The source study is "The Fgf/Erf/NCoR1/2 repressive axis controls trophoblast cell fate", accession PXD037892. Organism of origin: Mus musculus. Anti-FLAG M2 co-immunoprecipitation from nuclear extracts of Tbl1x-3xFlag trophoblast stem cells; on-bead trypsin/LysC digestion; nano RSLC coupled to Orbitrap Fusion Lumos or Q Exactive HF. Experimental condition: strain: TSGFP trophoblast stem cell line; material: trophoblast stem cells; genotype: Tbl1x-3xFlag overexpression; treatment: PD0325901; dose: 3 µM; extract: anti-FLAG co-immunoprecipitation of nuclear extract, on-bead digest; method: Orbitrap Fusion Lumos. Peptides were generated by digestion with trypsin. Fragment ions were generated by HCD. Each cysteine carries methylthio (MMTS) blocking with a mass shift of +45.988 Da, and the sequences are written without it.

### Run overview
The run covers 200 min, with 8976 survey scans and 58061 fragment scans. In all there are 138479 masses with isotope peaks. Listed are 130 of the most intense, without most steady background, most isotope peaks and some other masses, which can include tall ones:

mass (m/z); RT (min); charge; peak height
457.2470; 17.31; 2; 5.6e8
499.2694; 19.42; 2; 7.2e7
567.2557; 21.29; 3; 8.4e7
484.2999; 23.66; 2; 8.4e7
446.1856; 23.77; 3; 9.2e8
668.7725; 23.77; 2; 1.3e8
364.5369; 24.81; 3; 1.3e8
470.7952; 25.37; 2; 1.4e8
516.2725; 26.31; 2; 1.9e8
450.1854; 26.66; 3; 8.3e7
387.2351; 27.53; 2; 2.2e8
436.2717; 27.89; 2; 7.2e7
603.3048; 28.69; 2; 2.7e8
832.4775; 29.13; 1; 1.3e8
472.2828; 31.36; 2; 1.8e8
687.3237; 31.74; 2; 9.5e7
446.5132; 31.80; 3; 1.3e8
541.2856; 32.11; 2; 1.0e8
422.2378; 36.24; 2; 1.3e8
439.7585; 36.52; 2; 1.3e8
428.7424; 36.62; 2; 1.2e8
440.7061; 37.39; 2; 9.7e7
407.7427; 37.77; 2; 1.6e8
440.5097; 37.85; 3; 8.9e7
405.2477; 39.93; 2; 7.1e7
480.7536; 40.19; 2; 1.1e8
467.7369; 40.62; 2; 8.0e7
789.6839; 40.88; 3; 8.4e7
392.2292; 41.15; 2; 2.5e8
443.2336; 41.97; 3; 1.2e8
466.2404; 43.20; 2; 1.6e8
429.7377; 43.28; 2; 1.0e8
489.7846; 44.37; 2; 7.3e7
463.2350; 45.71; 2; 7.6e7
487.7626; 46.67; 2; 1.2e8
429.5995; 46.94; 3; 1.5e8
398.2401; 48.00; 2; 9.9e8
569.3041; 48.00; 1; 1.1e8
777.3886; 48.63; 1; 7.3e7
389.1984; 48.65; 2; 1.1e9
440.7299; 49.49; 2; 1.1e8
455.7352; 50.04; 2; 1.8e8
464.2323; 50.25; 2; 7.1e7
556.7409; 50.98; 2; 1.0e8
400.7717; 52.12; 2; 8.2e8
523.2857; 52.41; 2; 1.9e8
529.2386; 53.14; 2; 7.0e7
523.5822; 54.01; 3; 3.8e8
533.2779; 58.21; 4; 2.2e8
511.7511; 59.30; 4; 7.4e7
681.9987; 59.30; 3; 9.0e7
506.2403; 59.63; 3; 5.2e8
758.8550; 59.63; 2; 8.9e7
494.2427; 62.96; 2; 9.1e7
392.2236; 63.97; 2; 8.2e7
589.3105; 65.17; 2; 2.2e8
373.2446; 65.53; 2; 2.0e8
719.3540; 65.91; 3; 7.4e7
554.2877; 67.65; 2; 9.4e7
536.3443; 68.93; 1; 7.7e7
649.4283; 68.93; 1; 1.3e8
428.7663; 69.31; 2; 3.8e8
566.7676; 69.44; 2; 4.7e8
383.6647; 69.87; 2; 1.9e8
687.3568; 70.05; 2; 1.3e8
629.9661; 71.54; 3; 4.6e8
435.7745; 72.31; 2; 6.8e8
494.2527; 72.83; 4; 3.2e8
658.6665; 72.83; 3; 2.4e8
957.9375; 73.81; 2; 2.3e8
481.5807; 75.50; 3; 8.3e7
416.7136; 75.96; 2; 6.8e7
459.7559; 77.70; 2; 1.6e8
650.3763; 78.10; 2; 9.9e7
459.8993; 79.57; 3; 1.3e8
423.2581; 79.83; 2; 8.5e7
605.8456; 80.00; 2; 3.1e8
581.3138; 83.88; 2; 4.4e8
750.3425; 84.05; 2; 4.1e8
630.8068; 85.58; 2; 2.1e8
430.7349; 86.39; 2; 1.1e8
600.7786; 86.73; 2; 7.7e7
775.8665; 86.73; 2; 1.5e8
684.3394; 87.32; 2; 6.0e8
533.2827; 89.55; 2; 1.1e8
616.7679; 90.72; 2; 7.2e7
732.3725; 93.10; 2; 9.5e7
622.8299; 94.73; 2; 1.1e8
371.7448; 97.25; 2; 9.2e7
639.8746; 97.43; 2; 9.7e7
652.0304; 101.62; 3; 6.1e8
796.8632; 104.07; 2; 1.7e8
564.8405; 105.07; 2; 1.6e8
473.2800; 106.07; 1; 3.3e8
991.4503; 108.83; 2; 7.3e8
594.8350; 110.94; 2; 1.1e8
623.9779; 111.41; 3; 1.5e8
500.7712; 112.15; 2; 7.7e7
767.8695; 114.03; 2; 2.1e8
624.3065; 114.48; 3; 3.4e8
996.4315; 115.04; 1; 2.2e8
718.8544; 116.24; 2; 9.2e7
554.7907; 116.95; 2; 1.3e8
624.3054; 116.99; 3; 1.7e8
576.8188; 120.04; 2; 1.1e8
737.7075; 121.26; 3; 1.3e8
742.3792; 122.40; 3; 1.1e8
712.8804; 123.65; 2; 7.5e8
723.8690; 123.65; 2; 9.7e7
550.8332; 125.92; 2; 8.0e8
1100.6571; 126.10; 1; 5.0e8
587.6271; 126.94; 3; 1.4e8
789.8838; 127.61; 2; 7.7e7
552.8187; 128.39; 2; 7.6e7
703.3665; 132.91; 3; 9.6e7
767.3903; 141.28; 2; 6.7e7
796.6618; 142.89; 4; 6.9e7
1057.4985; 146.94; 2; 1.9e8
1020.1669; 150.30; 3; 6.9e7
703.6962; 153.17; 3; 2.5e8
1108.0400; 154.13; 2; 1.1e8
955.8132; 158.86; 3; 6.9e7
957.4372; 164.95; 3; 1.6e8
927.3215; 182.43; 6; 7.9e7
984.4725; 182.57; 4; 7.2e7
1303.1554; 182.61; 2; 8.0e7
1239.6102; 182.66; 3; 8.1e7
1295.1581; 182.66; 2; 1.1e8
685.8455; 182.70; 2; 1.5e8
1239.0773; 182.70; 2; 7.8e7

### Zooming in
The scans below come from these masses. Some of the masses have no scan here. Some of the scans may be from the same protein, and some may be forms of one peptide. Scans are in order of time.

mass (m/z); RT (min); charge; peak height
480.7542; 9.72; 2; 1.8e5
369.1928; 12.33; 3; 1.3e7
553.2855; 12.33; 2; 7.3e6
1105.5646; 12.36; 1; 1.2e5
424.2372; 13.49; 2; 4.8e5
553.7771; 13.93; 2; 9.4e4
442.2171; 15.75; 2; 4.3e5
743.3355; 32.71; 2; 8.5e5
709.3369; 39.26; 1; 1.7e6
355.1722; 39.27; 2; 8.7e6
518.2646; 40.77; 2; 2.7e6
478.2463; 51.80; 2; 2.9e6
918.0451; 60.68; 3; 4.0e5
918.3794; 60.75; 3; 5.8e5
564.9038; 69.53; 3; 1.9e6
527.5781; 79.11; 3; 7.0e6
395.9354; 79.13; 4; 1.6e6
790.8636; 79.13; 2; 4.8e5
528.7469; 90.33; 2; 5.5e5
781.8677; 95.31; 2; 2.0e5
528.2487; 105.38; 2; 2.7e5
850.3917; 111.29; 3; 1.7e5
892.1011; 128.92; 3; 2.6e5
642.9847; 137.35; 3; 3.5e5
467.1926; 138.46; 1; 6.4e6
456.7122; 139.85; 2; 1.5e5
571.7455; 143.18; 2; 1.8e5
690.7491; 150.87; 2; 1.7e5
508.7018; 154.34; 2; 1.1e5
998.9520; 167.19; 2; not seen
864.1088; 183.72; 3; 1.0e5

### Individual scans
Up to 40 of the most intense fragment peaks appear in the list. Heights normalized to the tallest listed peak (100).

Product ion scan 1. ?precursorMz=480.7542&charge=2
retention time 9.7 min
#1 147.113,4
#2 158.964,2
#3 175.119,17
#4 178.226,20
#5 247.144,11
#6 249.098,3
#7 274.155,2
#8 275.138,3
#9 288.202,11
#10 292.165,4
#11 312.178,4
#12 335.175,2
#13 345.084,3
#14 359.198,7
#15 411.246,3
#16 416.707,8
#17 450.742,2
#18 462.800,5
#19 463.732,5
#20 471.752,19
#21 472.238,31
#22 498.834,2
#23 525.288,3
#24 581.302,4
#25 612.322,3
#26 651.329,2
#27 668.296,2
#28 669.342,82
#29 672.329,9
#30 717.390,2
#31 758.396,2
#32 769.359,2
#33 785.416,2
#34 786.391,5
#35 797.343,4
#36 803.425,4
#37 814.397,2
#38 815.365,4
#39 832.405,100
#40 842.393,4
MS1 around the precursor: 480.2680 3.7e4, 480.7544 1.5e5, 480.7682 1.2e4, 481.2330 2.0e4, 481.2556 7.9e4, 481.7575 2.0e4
Call: KYGSNVHR, probability 99%
From: Neurabin-2 (Ppp1r9b, Q6R891)
Explained peaks: y1 175.119 | b2-H2O 274.155 | b2-NH3 275.138 | b2 292.165 | y2 312.178 | y6^2 335.175 | y3 411.246 | y7^2 416.707 | p-H2O^2 471.752 | p-NH3^2 472.238 | y4 525.288 | y5 612.322 | y6-H2O 651.329 | y6 669.342 | a7 758.396 | b7-NH3 769.359 | b7 786.391 | y7-H2O 814.397 | y7 832.405

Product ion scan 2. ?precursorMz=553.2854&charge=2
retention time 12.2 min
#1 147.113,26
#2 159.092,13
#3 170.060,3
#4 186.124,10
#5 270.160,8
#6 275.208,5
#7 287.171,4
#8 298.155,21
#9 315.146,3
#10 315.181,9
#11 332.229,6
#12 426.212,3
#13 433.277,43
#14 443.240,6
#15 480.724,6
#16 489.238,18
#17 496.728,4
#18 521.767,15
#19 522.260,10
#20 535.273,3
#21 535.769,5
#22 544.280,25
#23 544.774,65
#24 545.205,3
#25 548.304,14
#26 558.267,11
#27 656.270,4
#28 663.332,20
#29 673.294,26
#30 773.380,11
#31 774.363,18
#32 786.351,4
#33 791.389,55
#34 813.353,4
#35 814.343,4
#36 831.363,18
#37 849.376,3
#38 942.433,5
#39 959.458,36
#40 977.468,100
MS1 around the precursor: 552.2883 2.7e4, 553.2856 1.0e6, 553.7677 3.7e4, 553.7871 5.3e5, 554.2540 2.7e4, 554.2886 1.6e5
Call: KWQDDTGKK, probability 99%
From: Large ribosomal subunit protein uL3 (Rpl3, P27659)
Explained peaks: y1 147.113 | immonium W 159.092 | int(GK) 186.124 | y2 275.208 | int(TGK) 287.171 | b2-NH3 298.155 | int(WQ) 315.146 | b2 315.181 | y3 332.229 | b3-NH3 426.212 | y4 433.277 | b3 443.240 | y8-NH3^2 480.724 | y8^2 489.238 | p-H2O^2 544.280 | p-NH3^2 544.774 | y5 548.304 | b4 558.267 | b5-NH3 656.270 | y6 663.332 | b5 673.294 | y7-H2O 773.380 | y7-NH3 774.363 | y7 791.389 | b7-H2O 813.353 | b7-NH3 814.343 | b7 831.363 | b8-NH3 942.433 | b8 959.458 | y8 977.468

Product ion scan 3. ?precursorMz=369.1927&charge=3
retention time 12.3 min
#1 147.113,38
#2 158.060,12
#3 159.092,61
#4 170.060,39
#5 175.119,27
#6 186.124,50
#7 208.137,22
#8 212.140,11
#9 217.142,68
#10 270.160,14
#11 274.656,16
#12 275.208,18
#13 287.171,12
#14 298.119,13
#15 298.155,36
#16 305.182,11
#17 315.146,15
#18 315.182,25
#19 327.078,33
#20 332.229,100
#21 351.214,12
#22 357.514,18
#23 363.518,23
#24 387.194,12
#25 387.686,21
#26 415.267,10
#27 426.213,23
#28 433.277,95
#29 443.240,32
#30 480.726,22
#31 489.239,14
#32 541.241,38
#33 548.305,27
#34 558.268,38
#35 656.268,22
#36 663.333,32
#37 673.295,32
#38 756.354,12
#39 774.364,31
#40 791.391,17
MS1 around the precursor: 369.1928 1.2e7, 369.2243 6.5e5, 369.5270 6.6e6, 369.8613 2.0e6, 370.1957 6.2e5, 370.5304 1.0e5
The same neutral mass as scan 2, at another charge and at about the same time. The peaks in common include that scan's y1, y2, y3, y4, y5, y6, y7 and y8^2.
Call: KWQDDTGKK, probability 99%
From: Large ribosomal subunit protein uL3 (Rpl3, P27659)
Explained peaks: y1 147.113 | immonium W 159.092 | int(GK) 186.124 | y4-H2O^2 208.137 | y4^2 217.142 | y5^2 274.656 | y2 275.208 | int(TGK) 287.171 | b2-NH3 298.155 | int(WQ) 315.146 | b2 315.182 | y3 332.229 | p-NH3^3 363.518 | y7-H2O^2 387.194 | y7-NH3^2 387.686 | y4-H2O 415.267 | b3-NH3 426.213 | y4 433.277 | b3 443.240 | y8-NH3^2 480.726 | y8^2 489.239 | b4-NH3 541.241 | y5 548.305 | b4 558.268 | b5-NH3 656.268 | y6 663.333 | b5 673.295 | y7-NH3 774.364 | y7 791.391

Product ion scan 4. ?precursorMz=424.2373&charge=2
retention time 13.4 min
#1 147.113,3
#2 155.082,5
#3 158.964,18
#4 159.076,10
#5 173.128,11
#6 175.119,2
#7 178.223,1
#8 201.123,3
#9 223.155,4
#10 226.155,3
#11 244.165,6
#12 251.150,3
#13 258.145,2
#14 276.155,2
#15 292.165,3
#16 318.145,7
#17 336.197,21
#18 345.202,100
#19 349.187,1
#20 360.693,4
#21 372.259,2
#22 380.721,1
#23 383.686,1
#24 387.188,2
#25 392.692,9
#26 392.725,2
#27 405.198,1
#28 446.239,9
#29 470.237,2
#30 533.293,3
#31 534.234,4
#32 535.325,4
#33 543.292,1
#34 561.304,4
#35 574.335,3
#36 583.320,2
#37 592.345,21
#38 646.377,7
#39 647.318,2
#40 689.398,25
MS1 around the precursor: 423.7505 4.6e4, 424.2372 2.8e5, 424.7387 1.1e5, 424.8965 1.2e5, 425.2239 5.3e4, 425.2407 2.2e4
Call: SAPGYKPK, probability 99%
From: PHD finger protein 10 (Phf10, Q9D8M7)
Explained peaks: y1 147.113 | int(PG) 155.082 | b2 159.076 | y2-H2O 226.155 | y2 244.165 | int(YK) 292.165 | int(PGY) 318.145 | y6^2 345.202 | int(GYK) 349.187 | y3 372.259 | y7^2 380.721 | int(PGYK) 446.239 | y4 535.325 | int(PGYKP) 543.292 | y5 592.345 | y6 689.398

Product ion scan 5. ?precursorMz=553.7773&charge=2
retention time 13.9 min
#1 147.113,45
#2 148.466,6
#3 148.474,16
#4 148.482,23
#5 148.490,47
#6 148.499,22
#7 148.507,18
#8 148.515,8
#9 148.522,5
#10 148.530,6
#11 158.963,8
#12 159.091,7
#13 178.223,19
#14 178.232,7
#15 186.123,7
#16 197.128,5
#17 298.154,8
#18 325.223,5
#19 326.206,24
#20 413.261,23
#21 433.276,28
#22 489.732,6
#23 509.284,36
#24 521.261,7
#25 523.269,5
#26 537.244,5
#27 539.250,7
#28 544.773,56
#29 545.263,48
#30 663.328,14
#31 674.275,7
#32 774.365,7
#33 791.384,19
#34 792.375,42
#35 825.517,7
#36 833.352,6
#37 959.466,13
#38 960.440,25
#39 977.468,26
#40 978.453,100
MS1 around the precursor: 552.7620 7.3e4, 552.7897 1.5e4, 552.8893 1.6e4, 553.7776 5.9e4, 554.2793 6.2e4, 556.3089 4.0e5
Compared with scan 3, the neutral mass is about 0.98 Da heavier. The peaks in common include that scan's y1, y4 and y6. Moved by the same mass, divided by the ion's charge: that scan's b5 to 674.275, y7 to 792.375, y8^2 to 489.732.
Call: KWQ(+0.98)DDTGKK, probability 99%
From: Large ribosomal subunit protein uL3 (Rpl3, P27659)
Explained peaks: y1 147.113 | immonium W 159.091 | int(GK) 186.123 | b2-NH3 298.154 | y4 433.276 | y8^2 489.732 | p-H2O^2 544.773 | p-NH3^2 545.263 | y6 663.328 | b5 674.275 | y7-H2O 774.365 | y7 792.375 | b8 960.440 | y8 978.453

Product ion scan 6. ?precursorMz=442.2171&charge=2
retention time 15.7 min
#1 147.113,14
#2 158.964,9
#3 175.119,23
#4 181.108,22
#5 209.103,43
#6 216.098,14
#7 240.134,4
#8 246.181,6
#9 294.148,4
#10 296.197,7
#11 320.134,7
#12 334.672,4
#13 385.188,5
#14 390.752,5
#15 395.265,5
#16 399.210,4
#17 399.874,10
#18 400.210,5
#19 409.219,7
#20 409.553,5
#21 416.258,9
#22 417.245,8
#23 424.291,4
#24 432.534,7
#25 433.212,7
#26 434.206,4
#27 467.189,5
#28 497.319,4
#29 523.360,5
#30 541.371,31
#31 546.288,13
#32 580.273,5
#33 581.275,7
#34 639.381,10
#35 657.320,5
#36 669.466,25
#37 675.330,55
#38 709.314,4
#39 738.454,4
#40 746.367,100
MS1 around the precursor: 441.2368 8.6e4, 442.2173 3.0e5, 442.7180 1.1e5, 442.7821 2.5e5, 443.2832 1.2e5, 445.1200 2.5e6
Call: HAEELER, probability 99%
From: Signal recognition particle subunit SRP68 (Srp68, Q8BMA6)
Explained peaks: y1 175.119 | a2 181.108 | b2 209.103 | b3-H2O 320.134 | y3 417.245 | p-H2O^2 433.212 | b4 467.189 | y4 546.288 | b5 580.273 | y5-H2O 657.320 | y5 675.330 | b6 709.314 | y6 746.367
Probable co-eluting peptide: SQKPVVVK [z=2] - y1 147.113 | b2 216.098 | y2 246.181 | y5 541.371 | b6 639.381 | y6 669.466 | b7 738.454

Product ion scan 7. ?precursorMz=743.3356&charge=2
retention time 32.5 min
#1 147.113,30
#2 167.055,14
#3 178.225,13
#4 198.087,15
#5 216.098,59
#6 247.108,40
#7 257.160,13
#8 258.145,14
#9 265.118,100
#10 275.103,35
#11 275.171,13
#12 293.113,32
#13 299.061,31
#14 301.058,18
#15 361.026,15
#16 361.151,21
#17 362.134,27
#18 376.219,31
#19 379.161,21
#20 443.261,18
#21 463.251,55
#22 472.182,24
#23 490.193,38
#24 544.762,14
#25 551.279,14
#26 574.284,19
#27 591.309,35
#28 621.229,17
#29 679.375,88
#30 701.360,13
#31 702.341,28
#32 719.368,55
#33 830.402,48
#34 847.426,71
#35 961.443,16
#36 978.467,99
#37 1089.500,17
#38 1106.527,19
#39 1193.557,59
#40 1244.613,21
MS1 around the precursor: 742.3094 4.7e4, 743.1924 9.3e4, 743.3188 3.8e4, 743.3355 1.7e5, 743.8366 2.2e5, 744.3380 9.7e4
Call: EYSQMQQQSTQK, probability 99%
From: PHD finger protein 10 (Phf10, Q9D8M7)
Explained peaks: y1 147.113 | int(SQ-H2O) 198.087 | int(SQ) 216.098 | y2-H2O 257.160 | y2-NH3 258.145 | a2 265.118 | b2-H2O 275.103 | y2 275.171 | b2 293.113 | int(YSQ-H2O) 361.151 | b3-H2O 362.134 | y3 376.219 | int(YSQ) 379.161 | y4 463.251 | b4-H2O 490.193 | y9-H2O^2 544.762 | y5-NH3 574.284 | y5 591.309 | b5-H2O 621.229 | y6-H2O 701.360 | y6-NH3 702.341 | y6 719.368 | y7-NH3 830.402 | y7 847.426 | y8-NH3 961.443 | y8 978.467 | y9-NH3 1089.500 | y9 1106.527 | y10 1193.557

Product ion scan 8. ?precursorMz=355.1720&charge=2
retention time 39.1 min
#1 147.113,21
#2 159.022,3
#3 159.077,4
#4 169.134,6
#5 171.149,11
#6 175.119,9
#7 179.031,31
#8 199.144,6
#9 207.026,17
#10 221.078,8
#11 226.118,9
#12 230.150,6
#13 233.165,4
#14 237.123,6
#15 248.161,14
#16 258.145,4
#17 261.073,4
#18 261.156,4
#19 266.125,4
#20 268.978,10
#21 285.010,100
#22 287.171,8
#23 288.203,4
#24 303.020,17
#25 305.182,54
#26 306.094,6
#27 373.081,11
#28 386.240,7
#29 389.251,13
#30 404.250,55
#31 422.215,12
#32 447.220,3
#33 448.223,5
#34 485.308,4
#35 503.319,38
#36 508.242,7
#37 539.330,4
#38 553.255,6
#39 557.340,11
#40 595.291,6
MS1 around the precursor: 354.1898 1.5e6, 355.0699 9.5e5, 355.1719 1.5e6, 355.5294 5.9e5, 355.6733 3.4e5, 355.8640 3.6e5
Call: GCVVGTK, probability 99%
From: Large ribosomal subunit protein uL3 (Rpl3, P27659)
Explained peaks: y1 147.113 | int(GT) 159.077 | int(VV-CO) 171.149 | a2 179.031 | int(VV) 199.144 | b2 207.026 | y2-H2O 230.150 | y2 248.161 | int(VGT) 258.145 | y3-H2O 287.171 | y3 305.182 | b3 306.094 | y4-H2O 386.240 | y4 404.250 | y5-H2O 485.308 | y5 503.319

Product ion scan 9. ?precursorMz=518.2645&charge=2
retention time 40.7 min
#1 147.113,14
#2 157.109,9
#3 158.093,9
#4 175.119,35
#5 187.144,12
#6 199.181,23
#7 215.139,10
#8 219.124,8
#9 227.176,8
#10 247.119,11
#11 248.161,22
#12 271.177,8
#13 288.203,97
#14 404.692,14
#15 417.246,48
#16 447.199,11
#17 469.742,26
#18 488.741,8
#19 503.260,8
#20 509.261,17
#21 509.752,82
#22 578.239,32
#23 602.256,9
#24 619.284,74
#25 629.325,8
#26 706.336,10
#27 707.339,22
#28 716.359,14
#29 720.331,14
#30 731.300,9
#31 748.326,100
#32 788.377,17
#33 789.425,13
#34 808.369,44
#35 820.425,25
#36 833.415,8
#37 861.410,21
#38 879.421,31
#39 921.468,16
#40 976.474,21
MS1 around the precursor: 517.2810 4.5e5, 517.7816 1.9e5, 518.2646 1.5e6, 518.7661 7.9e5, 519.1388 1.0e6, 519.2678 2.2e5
Call: RYSPDELR, probability 99%
From: PHD finger protein 10 (Phf10, Q9D8M7)
Explained peaks: y1-H2O 157.109 | y1-NH3 158.093 | y1 175.119 | y2-NH3 271.177 | y2 288.203 | y3 417.246 | p-H2O^2 509.261 | p-NH3^2 509.752 | b5-NH3 602.256 | b5 619.284 | y5 629.325 | y6 716.359 | a6 720.331 | b6-NH3 731.300 | b6 748.326 | a7 833.415 | b7 861.410 | y7 879.421

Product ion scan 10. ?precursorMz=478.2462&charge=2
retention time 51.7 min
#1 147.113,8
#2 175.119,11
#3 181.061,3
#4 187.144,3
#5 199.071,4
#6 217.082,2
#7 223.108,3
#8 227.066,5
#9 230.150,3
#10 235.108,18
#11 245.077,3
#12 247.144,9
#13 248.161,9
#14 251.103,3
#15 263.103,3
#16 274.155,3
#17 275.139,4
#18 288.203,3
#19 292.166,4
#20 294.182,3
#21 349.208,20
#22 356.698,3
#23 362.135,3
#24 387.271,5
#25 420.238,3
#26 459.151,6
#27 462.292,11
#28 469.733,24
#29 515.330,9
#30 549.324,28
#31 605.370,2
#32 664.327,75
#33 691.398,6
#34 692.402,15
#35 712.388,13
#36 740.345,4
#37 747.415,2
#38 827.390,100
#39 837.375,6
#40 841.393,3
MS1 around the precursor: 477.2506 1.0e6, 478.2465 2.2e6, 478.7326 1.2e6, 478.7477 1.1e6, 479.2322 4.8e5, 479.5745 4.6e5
Call: KYCQVIR, probability 99%
From: Large ribosomal subunit protein uL3 (Rpl3, P27659)
Explained peaks: y1 175.119 | b2-H2O 274.155 | b2-NH3 275.139 | y2 288.203 | b2 292.166 | y3 387.271 | p-NH3^2 469.733 | y4 515.330 | y5 664.327 | y6 827.390
Probable co-eluting peptide: EDYSITTK [z=2] - y1 147.113 | b2 245.077 | y2 248.161 | y3 349.208 | y4 462.292 | y5 549.324 | y6 712.388

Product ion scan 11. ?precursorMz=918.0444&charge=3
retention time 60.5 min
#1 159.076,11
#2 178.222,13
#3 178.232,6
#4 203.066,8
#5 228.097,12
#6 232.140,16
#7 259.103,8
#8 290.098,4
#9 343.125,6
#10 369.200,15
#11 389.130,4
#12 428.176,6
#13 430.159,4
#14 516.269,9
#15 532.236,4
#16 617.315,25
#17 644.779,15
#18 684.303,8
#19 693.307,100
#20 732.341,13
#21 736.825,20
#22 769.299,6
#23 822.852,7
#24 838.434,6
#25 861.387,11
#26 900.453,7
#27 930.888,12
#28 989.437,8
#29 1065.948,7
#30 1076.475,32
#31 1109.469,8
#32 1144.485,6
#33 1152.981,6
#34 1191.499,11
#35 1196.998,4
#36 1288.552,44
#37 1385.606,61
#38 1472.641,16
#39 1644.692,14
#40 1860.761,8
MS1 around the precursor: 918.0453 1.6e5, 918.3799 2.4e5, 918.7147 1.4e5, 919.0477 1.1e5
Call: GTSDSSSGNVSEGDSPPDSQEDTFHGR, probability 99%
From: PHD finger protein 10 (Phf10, Q9D8M7)
Explained peaks: b2 159.076 | int(SD) 203.066 | b3-H2O 228.097 | y2 232.140 | int(SGN) 259.103 | int(SDS) 290.098 | b4-H2O 343.125 | y3 369.200 | int(SEGD) 389.130 | int(PDSQ) 428.176 | b5-H2O 430.159 | y4 516.269 | y5 617.315 | y11^2 644.779 | y12-H2O^2 684.303 | y12^2 693.307 | y6 732.341 | y13^2 736.825 | y15^2 822.852 | y7 861.387 | y17^2 930.888 | y8 989.437 | y20^2 1065.948 | y9 1076.475 | y21^2 1109.469 | y22^2 1152.981 | y10 1191.499 | y11 1288.552 | y12 1385.606 | y13 1472.641 | y15 1644.692 | y17 1860.761

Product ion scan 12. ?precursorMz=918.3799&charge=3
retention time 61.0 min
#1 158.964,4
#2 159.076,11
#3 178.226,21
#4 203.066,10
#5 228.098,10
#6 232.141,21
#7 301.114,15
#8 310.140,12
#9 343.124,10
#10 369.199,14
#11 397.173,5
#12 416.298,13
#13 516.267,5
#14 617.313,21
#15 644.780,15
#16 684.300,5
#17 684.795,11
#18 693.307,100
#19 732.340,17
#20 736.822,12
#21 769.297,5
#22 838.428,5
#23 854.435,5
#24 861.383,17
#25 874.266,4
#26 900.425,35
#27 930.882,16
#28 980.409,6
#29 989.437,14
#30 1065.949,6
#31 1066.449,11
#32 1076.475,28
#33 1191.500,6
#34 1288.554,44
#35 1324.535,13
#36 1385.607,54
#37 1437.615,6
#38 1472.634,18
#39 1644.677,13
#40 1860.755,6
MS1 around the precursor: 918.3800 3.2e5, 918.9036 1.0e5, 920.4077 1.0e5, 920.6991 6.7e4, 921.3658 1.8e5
Call: GTSDSSSGNVSEGDSPPDSQEDTFHGR selected as M+1, probability 99%
From: PHD finger protein 10 (Phf10, Q9D8M7)
Explained peaks: b2 159.076 | int(SD) 203.066 | b3-H2O 228.098 | y2 232.141 | int(PPD) 310.140 | b4-H2O 343.124 | y3 369.199 | int(DSPP) 397.173 | y4 516.267 | y5 617.313 | y11^2 644.780 | y12-H2O^2 684.300 | y12-NH3^2 684.795 | y12^2 693.307 | y6 732.340 | y13^2 736.822 | y7 861.383 | y17^2 930.882 | y18^2 980.409 | y8 989.437 | y20^2 1065.949 | y20^2 isotope 1066.449 | y9 1076.475 | y10 1191.500 | y11 1288.554 | y12 1385.607 | y13 1472.634 | y15 1644.677 | y17 1860.755

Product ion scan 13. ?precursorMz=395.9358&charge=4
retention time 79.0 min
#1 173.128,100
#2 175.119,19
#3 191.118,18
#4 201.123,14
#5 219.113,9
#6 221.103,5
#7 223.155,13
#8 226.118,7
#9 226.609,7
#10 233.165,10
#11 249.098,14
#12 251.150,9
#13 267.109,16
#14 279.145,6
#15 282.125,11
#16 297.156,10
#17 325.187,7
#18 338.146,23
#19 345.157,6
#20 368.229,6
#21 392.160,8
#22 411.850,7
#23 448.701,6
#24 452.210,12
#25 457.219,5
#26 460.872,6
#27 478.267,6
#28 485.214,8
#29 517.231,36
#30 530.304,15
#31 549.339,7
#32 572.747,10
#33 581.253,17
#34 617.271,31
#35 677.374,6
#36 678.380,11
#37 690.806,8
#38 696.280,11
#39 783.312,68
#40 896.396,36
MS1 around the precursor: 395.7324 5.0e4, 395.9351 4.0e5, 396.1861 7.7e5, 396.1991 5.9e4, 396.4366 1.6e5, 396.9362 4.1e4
Call: TVFAEHISDECKR, probability 99%
From: Large ribosomal subunit protein uL3 (Rpl3, P27659)
Explained peaks: a2 173.128 | y1 175.119 | int(FA-CO) 191.118 | b2 201.123 | int(FA) 219.113 | int(HI-CO) 223.155 | y3^2 226.609 | int(EH-H2O) 249.098 | int(HI) 251.150 | int(EH) 267.109 | y4-H2O^2 282.125 | int(AEH) 338.146 | y8^3 345.157 | y6^2 392.160 | y10^3 411.850 | y7^2 448.701 | y3 452.210 | y11^3 460.872 | int(FAEH) 485.214 | y8^2 517.231 | y9-H2O^2 572.747 | y4 581.253 | y10^2 617.271 | y11^2 690.806 | y5 696.280 | y6 783.312 | y7 896.396

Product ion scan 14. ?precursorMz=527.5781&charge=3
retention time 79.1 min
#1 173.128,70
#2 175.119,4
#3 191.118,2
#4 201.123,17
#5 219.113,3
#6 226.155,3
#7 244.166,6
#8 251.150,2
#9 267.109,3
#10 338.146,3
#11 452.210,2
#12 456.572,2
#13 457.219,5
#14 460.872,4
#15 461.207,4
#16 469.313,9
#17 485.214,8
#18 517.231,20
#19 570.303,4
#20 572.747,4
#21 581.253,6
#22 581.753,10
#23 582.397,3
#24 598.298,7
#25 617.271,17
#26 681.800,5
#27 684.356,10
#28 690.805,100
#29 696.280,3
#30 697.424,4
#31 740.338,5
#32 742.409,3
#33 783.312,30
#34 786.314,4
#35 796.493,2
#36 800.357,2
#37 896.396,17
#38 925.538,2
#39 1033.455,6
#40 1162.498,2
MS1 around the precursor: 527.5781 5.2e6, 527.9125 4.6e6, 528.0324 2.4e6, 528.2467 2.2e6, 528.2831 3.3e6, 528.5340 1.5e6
The same neutral mass as scan 13, in a different charge state and at about the same time. Shared peaks include that scan's y4, y5, y6, y7, y8^2, y10^2, y11^2 and y11^3.
Call: TVFAEHISDECKR, probability 99%
From: Large ribosomal subunit protein uL3 (Rpl3, P27659)
Explained peaks: a2 173.128 | y1 175.119 | int(FA-CO) 191.118 | b2 201.123 | int(FA) 219.113 | int(HI) 251.150 | int(EH) 267.109 | int(AEH) 338.146 | y3 452.210 | y11^3 460.872 | y11^3 isotope 461.207 | int(FAEH) 485.214 | y8^2 517.231 | y9-H2O^2 572.747 | y4 581.253 | y9^2 581.753 | y10^2 617.271 | y11-H2O^2 681.800 | y11^2 690.805 | y5 696.280 | y12^2 740.338 | y6 783.312 | y7 896.396 | y8 1033.455 | y9 1162.498

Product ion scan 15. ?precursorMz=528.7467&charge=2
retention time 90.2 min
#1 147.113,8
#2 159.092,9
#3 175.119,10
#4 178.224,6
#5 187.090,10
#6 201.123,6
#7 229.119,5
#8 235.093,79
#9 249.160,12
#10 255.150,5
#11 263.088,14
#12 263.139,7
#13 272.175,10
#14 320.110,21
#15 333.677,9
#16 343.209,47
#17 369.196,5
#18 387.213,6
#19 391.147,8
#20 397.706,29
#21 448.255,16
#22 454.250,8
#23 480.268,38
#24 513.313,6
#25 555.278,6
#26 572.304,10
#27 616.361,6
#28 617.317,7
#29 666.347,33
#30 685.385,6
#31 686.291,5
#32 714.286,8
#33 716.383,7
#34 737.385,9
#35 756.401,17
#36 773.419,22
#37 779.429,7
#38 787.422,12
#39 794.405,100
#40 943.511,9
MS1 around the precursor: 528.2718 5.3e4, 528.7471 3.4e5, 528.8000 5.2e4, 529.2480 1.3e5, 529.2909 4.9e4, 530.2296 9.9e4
Call: CIGAWHPAR, probability 99%
From: Large ribosomal subunit protein uL3 (Rpl3, P27659) (or a close relative)
Explained peaks: immonium W 159.092 | y1 175.119 | a2 235.093 | b2 263.088 | b3 320.110 | y5^2 333.677 | y3 343.209 | y6^2 369.196 | b4 391.147 | y7^2 397.706 | y8^2 454.250 | y4 480.268 | y5 666.347 | a6 686.291 | b6 714.286 | y6 737.385 | y7 794.405

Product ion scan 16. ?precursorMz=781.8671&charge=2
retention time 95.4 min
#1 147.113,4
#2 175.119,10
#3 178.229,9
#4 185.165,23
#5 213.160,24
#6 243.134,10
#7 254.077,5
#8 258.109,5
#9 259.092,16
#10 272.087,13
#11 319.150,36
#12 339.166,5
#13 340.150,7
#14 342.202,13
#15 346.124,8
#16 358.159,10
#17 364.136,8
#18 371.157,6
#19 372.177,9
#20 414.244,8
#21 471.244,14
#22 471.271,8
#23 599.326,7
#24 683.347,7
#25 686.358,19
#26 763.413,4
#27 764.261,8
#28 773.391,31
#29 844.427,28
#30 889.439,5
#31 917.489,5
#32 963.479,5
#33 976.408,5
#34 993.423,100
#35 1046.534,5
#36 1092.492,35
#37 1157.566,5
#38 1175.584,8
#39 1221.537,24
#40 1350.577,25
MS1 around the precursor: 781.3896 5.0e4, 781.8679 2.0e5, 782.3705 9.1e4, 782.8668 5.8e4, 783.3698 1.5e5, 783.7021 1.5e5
Call: VLEEVCASSQGPAAR, probability 99%
From: RRP12-like protein (Rrp12, Q6P5B0)
Explained peaks: y1 175.119 | a2 185.165 | b2 213.160 | int(LE) 243.134 | int(EE) 259.092 | int(EEV-H2O) 340.150 | b3 342.202 | int(EEV) 358.159 | int(LEE) 372.177 | y4 414.244 | b4 471.244 | y5 471.271 | y6 599.326 | y7 686.358 | y8 773.391 | y9 844.427 | y10 993.423 | y12 1221.537 | y13 1350.577

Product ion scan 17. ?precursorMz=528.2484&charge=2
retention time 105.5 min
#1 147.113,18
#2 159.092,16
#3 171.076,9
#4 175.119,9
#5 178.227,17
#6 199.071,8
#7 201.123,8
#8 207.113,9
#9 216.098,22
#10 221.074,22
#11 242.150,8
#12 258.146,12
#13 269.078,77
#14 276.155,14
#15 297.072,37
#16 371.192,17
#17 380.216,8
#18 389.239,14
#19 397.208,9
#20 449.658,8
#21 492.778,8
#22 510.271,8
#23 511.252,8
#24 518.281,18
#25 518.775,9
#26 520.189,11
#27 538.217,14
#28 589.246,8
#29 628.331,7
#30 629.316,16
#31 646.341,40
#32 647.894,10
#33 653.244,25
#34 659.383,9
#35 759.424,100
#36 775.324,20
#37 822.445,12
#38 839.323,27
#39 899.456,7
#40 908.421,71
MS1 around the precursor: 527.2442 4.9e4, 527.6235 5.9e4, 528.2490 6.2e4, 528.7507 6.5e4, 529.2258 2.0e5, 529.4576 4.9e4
Call: FCIQEIEK, probability 99%
From: RRP12-like protein (Rrp12, Q6P5B0)
Explained peaks: y1 147.113 | int(IQ) 242.150 | y2-H2O 258.146 | a2 269.078 | y2 276.155 | b2 297.072 | int(IQE) 371.192 | y6^2 380.216 | y3 389.239 | y4 518.281 | int(CIQE) 520.189 | b4 538.217 | y5-H2O 628.331 | y5-NH3 629.316 | y5 646.341 | y6 759.424 | y7 908.421

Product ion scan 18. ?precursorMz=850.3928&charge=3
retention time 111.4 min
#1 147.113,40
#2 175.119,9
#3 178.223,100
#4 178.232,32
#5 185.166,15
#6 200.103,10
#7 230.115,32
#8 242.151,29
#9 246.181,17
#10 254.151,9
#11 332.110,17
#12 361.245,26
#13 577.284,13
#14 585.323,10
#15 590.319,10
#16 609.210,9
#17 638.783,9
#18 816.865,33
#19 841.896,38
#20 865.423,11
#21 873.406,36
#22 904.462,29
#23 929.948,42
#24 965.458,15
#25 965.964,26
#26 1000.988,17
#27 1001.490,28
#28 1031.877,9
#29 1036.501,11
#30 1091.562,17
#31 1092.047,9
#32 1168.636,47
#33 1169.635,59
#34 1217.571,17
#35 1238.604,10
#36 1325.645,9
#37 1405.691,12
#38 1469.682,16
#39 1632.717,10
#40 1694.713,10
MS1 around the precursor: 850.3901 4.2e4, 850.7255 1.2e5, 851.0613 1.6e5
Call: CSLQAAAILDANDSHQTDTSSQVK, probability 90%
From: Signal recognition particle subunit SRP68 (Srp68, Q8BMA6)
Explained peaks: y1 147.113 | y2 246.181 | b3-H2O 332.110 | y15^2 816.865 | y8 865.423 | y16^2 873.406 | y17^2 929.948 | y18^2 965.458 | y18^2 isotope 965.964 | y19^2 1000.988 | y19^2 isotope 1001.490 | y20^2 1036.501 | b12 1217.571 | y15 1632.717

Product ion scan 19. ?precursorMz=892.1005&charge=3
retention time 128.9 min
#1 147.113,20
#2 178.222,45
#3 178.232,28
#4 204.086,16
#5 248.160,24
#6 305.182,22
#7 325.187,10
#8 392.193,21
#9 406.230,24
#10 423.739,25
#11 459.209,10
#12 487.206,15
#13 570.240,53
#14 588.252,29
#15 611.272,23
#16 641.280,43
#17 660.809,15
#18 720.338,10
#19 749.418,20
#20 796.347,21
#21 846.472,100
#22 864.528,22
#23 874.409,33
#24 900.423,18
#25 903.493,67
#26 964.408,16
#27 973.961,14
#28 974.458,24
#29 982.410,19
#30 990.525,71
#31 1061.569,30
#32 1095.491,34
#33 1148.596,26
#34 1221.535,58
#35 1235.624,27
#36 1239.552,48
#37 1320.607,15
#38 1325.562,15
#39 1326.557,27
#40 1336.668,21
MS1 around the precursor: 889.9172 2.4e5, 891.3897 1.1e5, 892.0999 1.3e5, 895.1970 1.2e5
Call: ECVAPHIADIGSVTSSASGPPQYITK, probability 99%
From: RRP12-like protein (Rrp12, Q6P5B0)
Explained peaks: y1 147.113 | y2 248.160 | y7^2 423.739 | b12-H2O^2 611.272 | b13-H2O^2 660.809 | b14^2 720.338 | y6 749.418 | b7 796.347 | y7 846.472 | y8 903.493 | b9-H2O 964.408 | b9 982.410 | y9 990.525 | y10 1061.569 | b10 1095.491 | y11 1148.596 | b12-H2O 1221.535 | y12 1235.624 | b12 1239.552 | b13-H2O 1320.607 | y13 1336.668

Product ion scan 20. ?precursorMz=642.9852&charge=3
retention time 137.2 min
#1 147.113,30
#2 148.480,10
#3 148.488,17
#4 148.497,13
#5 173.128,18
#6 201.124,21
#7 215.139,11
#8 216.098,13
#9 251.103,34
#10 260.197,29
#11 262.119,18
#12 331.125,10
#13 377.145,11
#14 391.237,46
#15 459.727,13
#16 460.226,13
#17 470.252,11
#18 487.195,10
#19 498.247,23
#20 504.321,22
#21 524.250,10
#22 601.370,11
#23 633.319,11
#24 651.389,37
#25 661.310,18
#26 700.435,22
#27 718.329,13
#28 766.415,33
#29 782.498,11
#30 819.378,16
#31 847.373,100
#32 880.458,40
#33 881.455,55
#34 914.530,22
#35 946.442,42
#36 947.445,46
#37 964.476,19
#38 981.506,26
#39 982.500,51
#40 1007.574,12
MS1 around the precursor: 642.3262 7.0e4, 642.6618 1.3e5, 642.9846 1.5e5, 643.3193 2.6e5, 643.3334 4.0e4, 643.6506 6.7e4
Call: GGFVHYGEVTNDFIMLK, probability 99%
From: Large ribosomal subunit protein uL3 (Rpl3, P27659)
Explained peaks: y1 147.113 | int(VT-CO) 173.128 | int(VT) 201.124 | int(TN) 216.098 | y2 260.197 | b3 262.119 | int(TND) 331.125 | int(NDF) 377.145 | y3 391.237 | a5 470.252 | int(HYGE) 487.195 | b5 498.247 | y4 504.321 | b10^2 524.250 | a6 633.319 | y5 651.389 | b6 661.310 | b7 718.329 | y6 766.415 | a8 819.378 | b8 847.373 | y7 880.458 | b9 946.442 | b9 isotope 947.445 | y8-NH3 964.476 | y8 981.506

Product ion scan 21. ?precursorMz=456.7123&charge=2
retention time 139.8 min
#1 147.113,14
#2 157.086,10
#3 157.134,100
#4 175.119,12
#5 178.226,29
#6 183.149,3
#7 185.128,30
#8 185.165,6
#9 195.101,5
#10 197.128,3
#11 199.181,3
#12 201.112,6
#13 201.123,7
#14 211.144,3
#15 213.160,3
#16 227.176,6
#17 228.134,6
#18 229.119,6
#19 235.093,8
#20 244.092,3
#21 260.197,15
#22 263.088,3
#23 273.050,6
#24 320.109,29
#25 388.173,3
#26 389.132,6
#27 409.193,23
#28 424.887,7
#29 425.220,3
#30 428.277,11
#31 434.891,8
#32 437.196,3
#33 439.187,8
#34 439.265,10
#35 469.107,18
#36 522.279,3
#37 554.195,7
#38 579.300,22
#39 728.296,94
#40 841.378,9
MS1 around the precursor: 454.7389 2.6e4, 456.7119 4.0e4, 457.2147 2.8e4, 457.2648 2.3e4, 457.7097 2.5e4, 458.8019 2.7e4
Call: ALCGICLK, probability 99%
From: PHD finger protein 10 (Phf10, Q9D8M7)
Explained peaks: y1 147.113 | a2 157.134 | b2 185.128 | int(LC-CO) 235.093 | y2 260.197 | int(LC) 263.088 | int(LCG) 320.109 | y3 409.193 | int(CGIC) 469.107 | y4 522.279 | y5 579.300 | y6 728.296 | y7 841.378

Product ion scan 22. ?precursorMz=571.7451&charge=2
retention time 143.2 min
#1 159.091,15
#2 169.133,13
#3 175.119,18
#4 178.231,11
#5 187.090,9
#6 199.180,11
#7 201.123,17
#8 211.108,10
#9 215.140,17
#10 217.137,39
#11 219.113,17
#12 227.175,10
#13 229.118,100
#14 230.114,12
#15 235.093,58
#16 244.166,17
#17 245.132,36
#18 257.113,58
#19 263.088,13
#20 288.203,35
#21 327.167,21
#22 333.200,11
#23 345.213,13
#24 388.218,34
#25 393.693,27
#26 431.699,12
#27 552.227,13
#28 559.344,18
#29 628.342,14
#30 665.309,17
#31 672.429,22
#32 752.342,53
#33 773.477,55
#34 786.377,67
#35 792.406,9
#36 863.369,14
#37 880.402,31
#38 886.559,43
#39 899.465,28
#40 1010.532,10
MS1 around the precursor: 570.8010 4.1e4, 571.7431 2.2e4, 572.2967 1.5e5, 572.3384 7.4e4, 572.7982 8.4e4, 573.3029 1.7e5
Call: CLQSLCDLR, probability 99%
From: RRP12-like protein (Rrp12, Q6P5B0)
Explained peaks: y1 175.119 | a2 235.093 | b2 263.088 | y2 288.203 | y7-H2O^2 431.699 | y4 552.227 | y5 665.309 | y6 752.342 | y7-NH3 863.369 | y7 880.402

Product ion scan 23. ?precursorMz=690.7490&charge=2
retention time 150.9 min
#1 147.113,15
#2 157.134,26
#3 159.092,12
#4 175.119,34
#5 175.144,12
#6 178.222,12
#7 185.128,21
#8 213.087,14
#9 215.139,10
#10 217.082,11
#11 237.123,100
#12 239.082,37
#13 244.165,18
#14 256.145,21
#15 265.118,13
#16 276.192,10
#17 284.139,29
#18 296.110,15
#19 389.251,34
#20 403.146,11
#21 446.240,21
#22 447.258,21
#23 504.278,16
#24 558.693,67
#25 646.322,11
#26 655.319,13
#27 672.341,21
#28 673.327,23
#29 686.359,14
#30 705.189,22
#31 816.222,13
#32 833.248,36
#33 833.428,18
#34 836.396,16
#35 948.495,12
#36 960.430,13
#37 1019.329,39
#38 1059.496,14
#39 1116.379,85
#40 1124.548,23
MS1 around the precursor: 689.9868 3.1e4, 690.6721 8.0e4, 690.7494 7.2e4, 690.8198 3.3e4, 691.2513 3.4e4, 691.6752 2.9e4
Call: TYPWQCMECK, probability 99%
From: PHD finger protein 10 (Phf10, Q9D8M7)
Explained peaks: y1 147.113 | immonium W 159.092 | a2 237.123 | int(PW-CO) 256.145 | b2 265.118 | int(PW) 284.139 | y2 296.110 | y8^2 558.693 | y5 705.189 | y6-NH3 816.222 | y6 833.248 | y7 1019.329 | y8 1116.379

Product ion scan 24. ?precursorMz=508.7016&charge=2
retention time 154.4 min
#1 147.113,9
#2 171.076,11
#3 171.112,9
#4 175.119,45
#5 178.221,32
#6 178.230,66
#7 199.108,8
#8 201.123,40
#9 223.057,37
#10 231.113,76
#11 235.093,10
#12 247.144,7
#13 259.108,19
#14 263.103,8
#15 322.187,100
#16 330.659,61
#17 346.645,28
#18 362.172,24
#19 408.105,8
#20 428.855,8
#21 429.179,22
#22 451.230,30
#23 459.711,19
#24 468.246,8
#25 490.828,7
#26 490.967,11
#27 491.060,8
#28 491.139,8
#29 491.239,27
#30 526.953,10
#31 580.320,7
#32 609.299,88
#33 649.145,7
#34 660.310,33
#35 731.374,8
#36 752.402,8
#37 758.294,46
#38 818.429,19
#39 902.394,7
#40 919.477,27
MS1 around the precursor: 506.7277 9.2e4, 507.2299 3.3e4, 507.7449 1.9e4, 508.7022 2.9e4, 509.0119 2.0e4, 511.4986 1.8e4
Call: (-17.03)-QFCTGEFR, probability 99%
From: Peptidyl-prolyl cis-trans isomerase H (Ppih, Q9D868)
Explained peaks: y1 175.119 | a2 231.113 | b2 259.108 | y2 322.187 | b3 408.105 | y3 451.230 | b4-H2O 491.139 | y5 609.299 | y6 758.294

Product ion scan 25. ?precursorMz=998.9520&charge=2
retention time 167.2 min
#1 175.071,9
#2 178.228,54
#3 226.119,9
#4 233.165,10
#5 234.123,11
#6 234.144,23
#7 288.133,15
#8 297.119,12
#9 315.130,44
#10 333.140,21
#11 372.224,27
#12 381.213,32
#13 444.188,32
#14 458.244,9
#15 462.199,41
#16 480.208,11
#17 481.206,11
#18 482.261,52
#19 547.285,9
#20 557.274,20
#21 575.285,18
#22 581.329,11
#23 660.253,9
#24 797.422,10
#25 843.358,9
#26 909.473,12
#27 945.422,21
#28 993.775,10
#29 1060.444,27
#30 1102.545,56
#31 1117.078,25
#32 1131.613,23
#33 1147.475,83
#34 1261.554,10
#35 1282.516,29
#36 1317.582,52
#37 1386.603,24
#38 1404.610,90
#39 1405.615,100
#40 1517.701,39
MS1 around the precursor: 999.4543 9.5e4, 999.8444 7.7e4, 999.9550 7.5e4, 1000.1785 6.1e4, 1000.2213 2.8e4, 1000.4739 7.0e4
Call: SSGTFLSGLSDCTNVTFSK, probability 99%
From: RRP12-like protein (Rrp12, Q6P5B0)
Explained peaks: b2 175.071 | y2 234.144 | b4-H2O 315.130 | b4 333.140 | y3 381.213 | b5-H2O 462.199 | b5 480.208 | y4 482.261 | b6-H2O 575.285 | y5 581.329 | y8 945.422 | y9 1060.444 | y10 1147.475 | y12 1317.582 | y13-H2O 1386.603 | y13 1404.610 | y13 isotope 1405.615 | y14 1517.701

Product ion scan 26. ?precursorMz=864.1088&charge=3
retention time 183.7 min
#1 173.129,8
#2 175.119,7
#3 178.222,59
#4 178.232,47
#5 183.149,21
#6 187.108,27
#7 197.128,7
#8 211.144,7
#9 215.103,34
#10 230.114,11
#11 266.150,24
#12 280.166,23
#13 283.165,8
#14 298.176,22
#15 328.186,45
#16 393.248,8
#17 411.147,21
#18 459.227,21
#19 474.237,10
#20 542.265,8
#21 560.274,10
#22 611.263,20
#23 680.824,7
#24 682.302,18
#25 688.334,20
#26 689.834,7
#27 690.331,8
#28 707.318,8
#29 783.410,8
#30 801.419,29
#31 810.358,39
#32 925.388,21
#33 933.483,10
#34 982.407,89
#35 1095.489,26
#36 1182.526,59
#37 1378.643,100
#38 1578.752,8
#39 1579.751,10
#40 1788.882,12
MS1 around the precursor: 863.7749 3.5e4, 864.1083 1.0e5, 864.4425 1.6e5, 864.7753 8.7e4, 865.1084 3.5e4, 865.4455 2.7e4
Call: GVLM(+15.99)TQSPLSLPVRLGDQASISCR, probability 90%
From: a variant or close relative of Anti-HIV fusion peptide monocolonal anitbody light chain vFP7.03 (A0A2S0DFH2)
Explained peaks: y1 175.119 | int(SPL-H2O) 280.166 | int(SPL) 298.176 | y3 411.147 | y5 611.263 | y6 682.302 | y7 810.358 | y8 925.388 | y9 982.407 | y10 1095.489

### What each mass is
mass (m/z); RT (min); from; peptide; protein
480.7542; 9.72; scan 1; KYGSNVHR; Ppp1r9b
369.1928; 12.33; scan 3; KWQDDTGKK; Rpl3
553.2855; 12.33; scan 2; KWQDDTGKK; Rpl3
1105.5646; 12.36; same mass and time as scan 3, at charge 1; KWQDDTGKK; Rpl3
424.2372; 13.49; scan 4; SAPGYKPK; Phf10
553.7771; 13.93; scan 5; KWQ(+0.98)DDTGKK; Rpl3
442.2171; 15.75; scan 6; HAEELER; Srp68
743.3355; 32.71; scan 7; EYSQMQQQSTQK; Phf10
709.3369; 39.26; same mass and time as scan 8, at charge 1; GCVVGTK; Rpl3
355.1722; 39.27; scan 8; GCVVGTK; Rpl3
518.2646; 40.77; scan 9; RYSPDELR; Phf10
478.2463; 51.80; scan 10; KYCQVIR; Rpl3
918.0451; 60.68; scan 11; GTSDSSSGNVSEGDSPPDSQEDTFHGR; Phf10
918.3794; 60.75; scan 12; GTSDSSSGNVSEGDSPPDSQEDTFHGR selected as M+1; Phf10
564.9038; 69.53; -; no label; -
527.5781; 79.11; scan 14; TVFAEHISDECKR; Rpl3
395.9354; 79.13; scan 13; TVFAEHISDECKR; Rpl3
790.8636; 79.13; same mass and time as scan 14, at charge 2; TVFAEHISDECKR; Rpl3
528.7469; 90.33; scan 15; CIGAWHPAR; Rpl3 (or a close relative)
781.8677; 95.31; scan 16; VLEEVCASSQGPAAR; Rrp12
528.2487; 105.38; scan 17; FCIQEIEK; Rrp12
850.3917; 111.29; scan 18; CSLQAAAILDANDSHQTDTSSQVK; Srp68
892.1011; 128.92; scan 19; ECVAPHIADIGSVTSSASGPPQYITK; Rrp12
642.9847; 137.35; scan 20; GGFVHYGEVTNDFIMLK; Rpl3
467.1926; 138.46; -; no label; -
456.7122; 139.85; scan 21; ALCGICLK; Phf10
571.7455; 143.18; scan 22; CLQSLCDLR; Rrp12
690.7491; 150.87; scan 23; TYPWQCMECK; Phf10
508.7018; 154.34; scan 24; (-17.03)-QFCTGEFR; Ppih
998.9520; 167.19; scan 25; SSGTFLSGLSDCTNVTFSK; Rrp12
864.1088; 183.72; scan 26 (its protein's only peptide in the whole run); GVLM(+15.99)TQSPLSLPVRLGDQASISCR; a variant or close relative of Anti-HIV fusion peptide monocolonal anitbody light chain vFP7.03 (A0A2S0DFH2) (rests on one peptide)

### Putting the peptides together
- Scans 2, 3, 5, 8, 10, 13, 14, 15 and 20: 6 peptides of Large ribosomal subunit protein uL3 (Rpl3, P27659). These scans cover residues 104-116, 136-144, 155-161, 253-261 and 318-341 of its 403 residues. 1 of the peptides could also come from a close relative.
- Scans 4, 7, 9, 11, 12, 21 and 23: 6 peptides of PHD finger protein 10 (Phf10, Q9D8M7). These scans cover residues 178-189, 267-274, 316-342, 365-372, 377-384 and 424-433 of its 497 residues.
- Scans 6 and 18: 2 peptides of Signal recognition particle subunit SRP68 (Srp68, Q8BMA6). These scans cover residues 164-170 and 524-547 of its 625 residues.
- Scans 16, 17, 19, 22 and 25: 5 peptides of RRP12-like protein (Rrp12, Q6P5B0). These scans cover residues 91-109, 288-295, 446-471, 513-521 and 795-809 of its 1295 residues.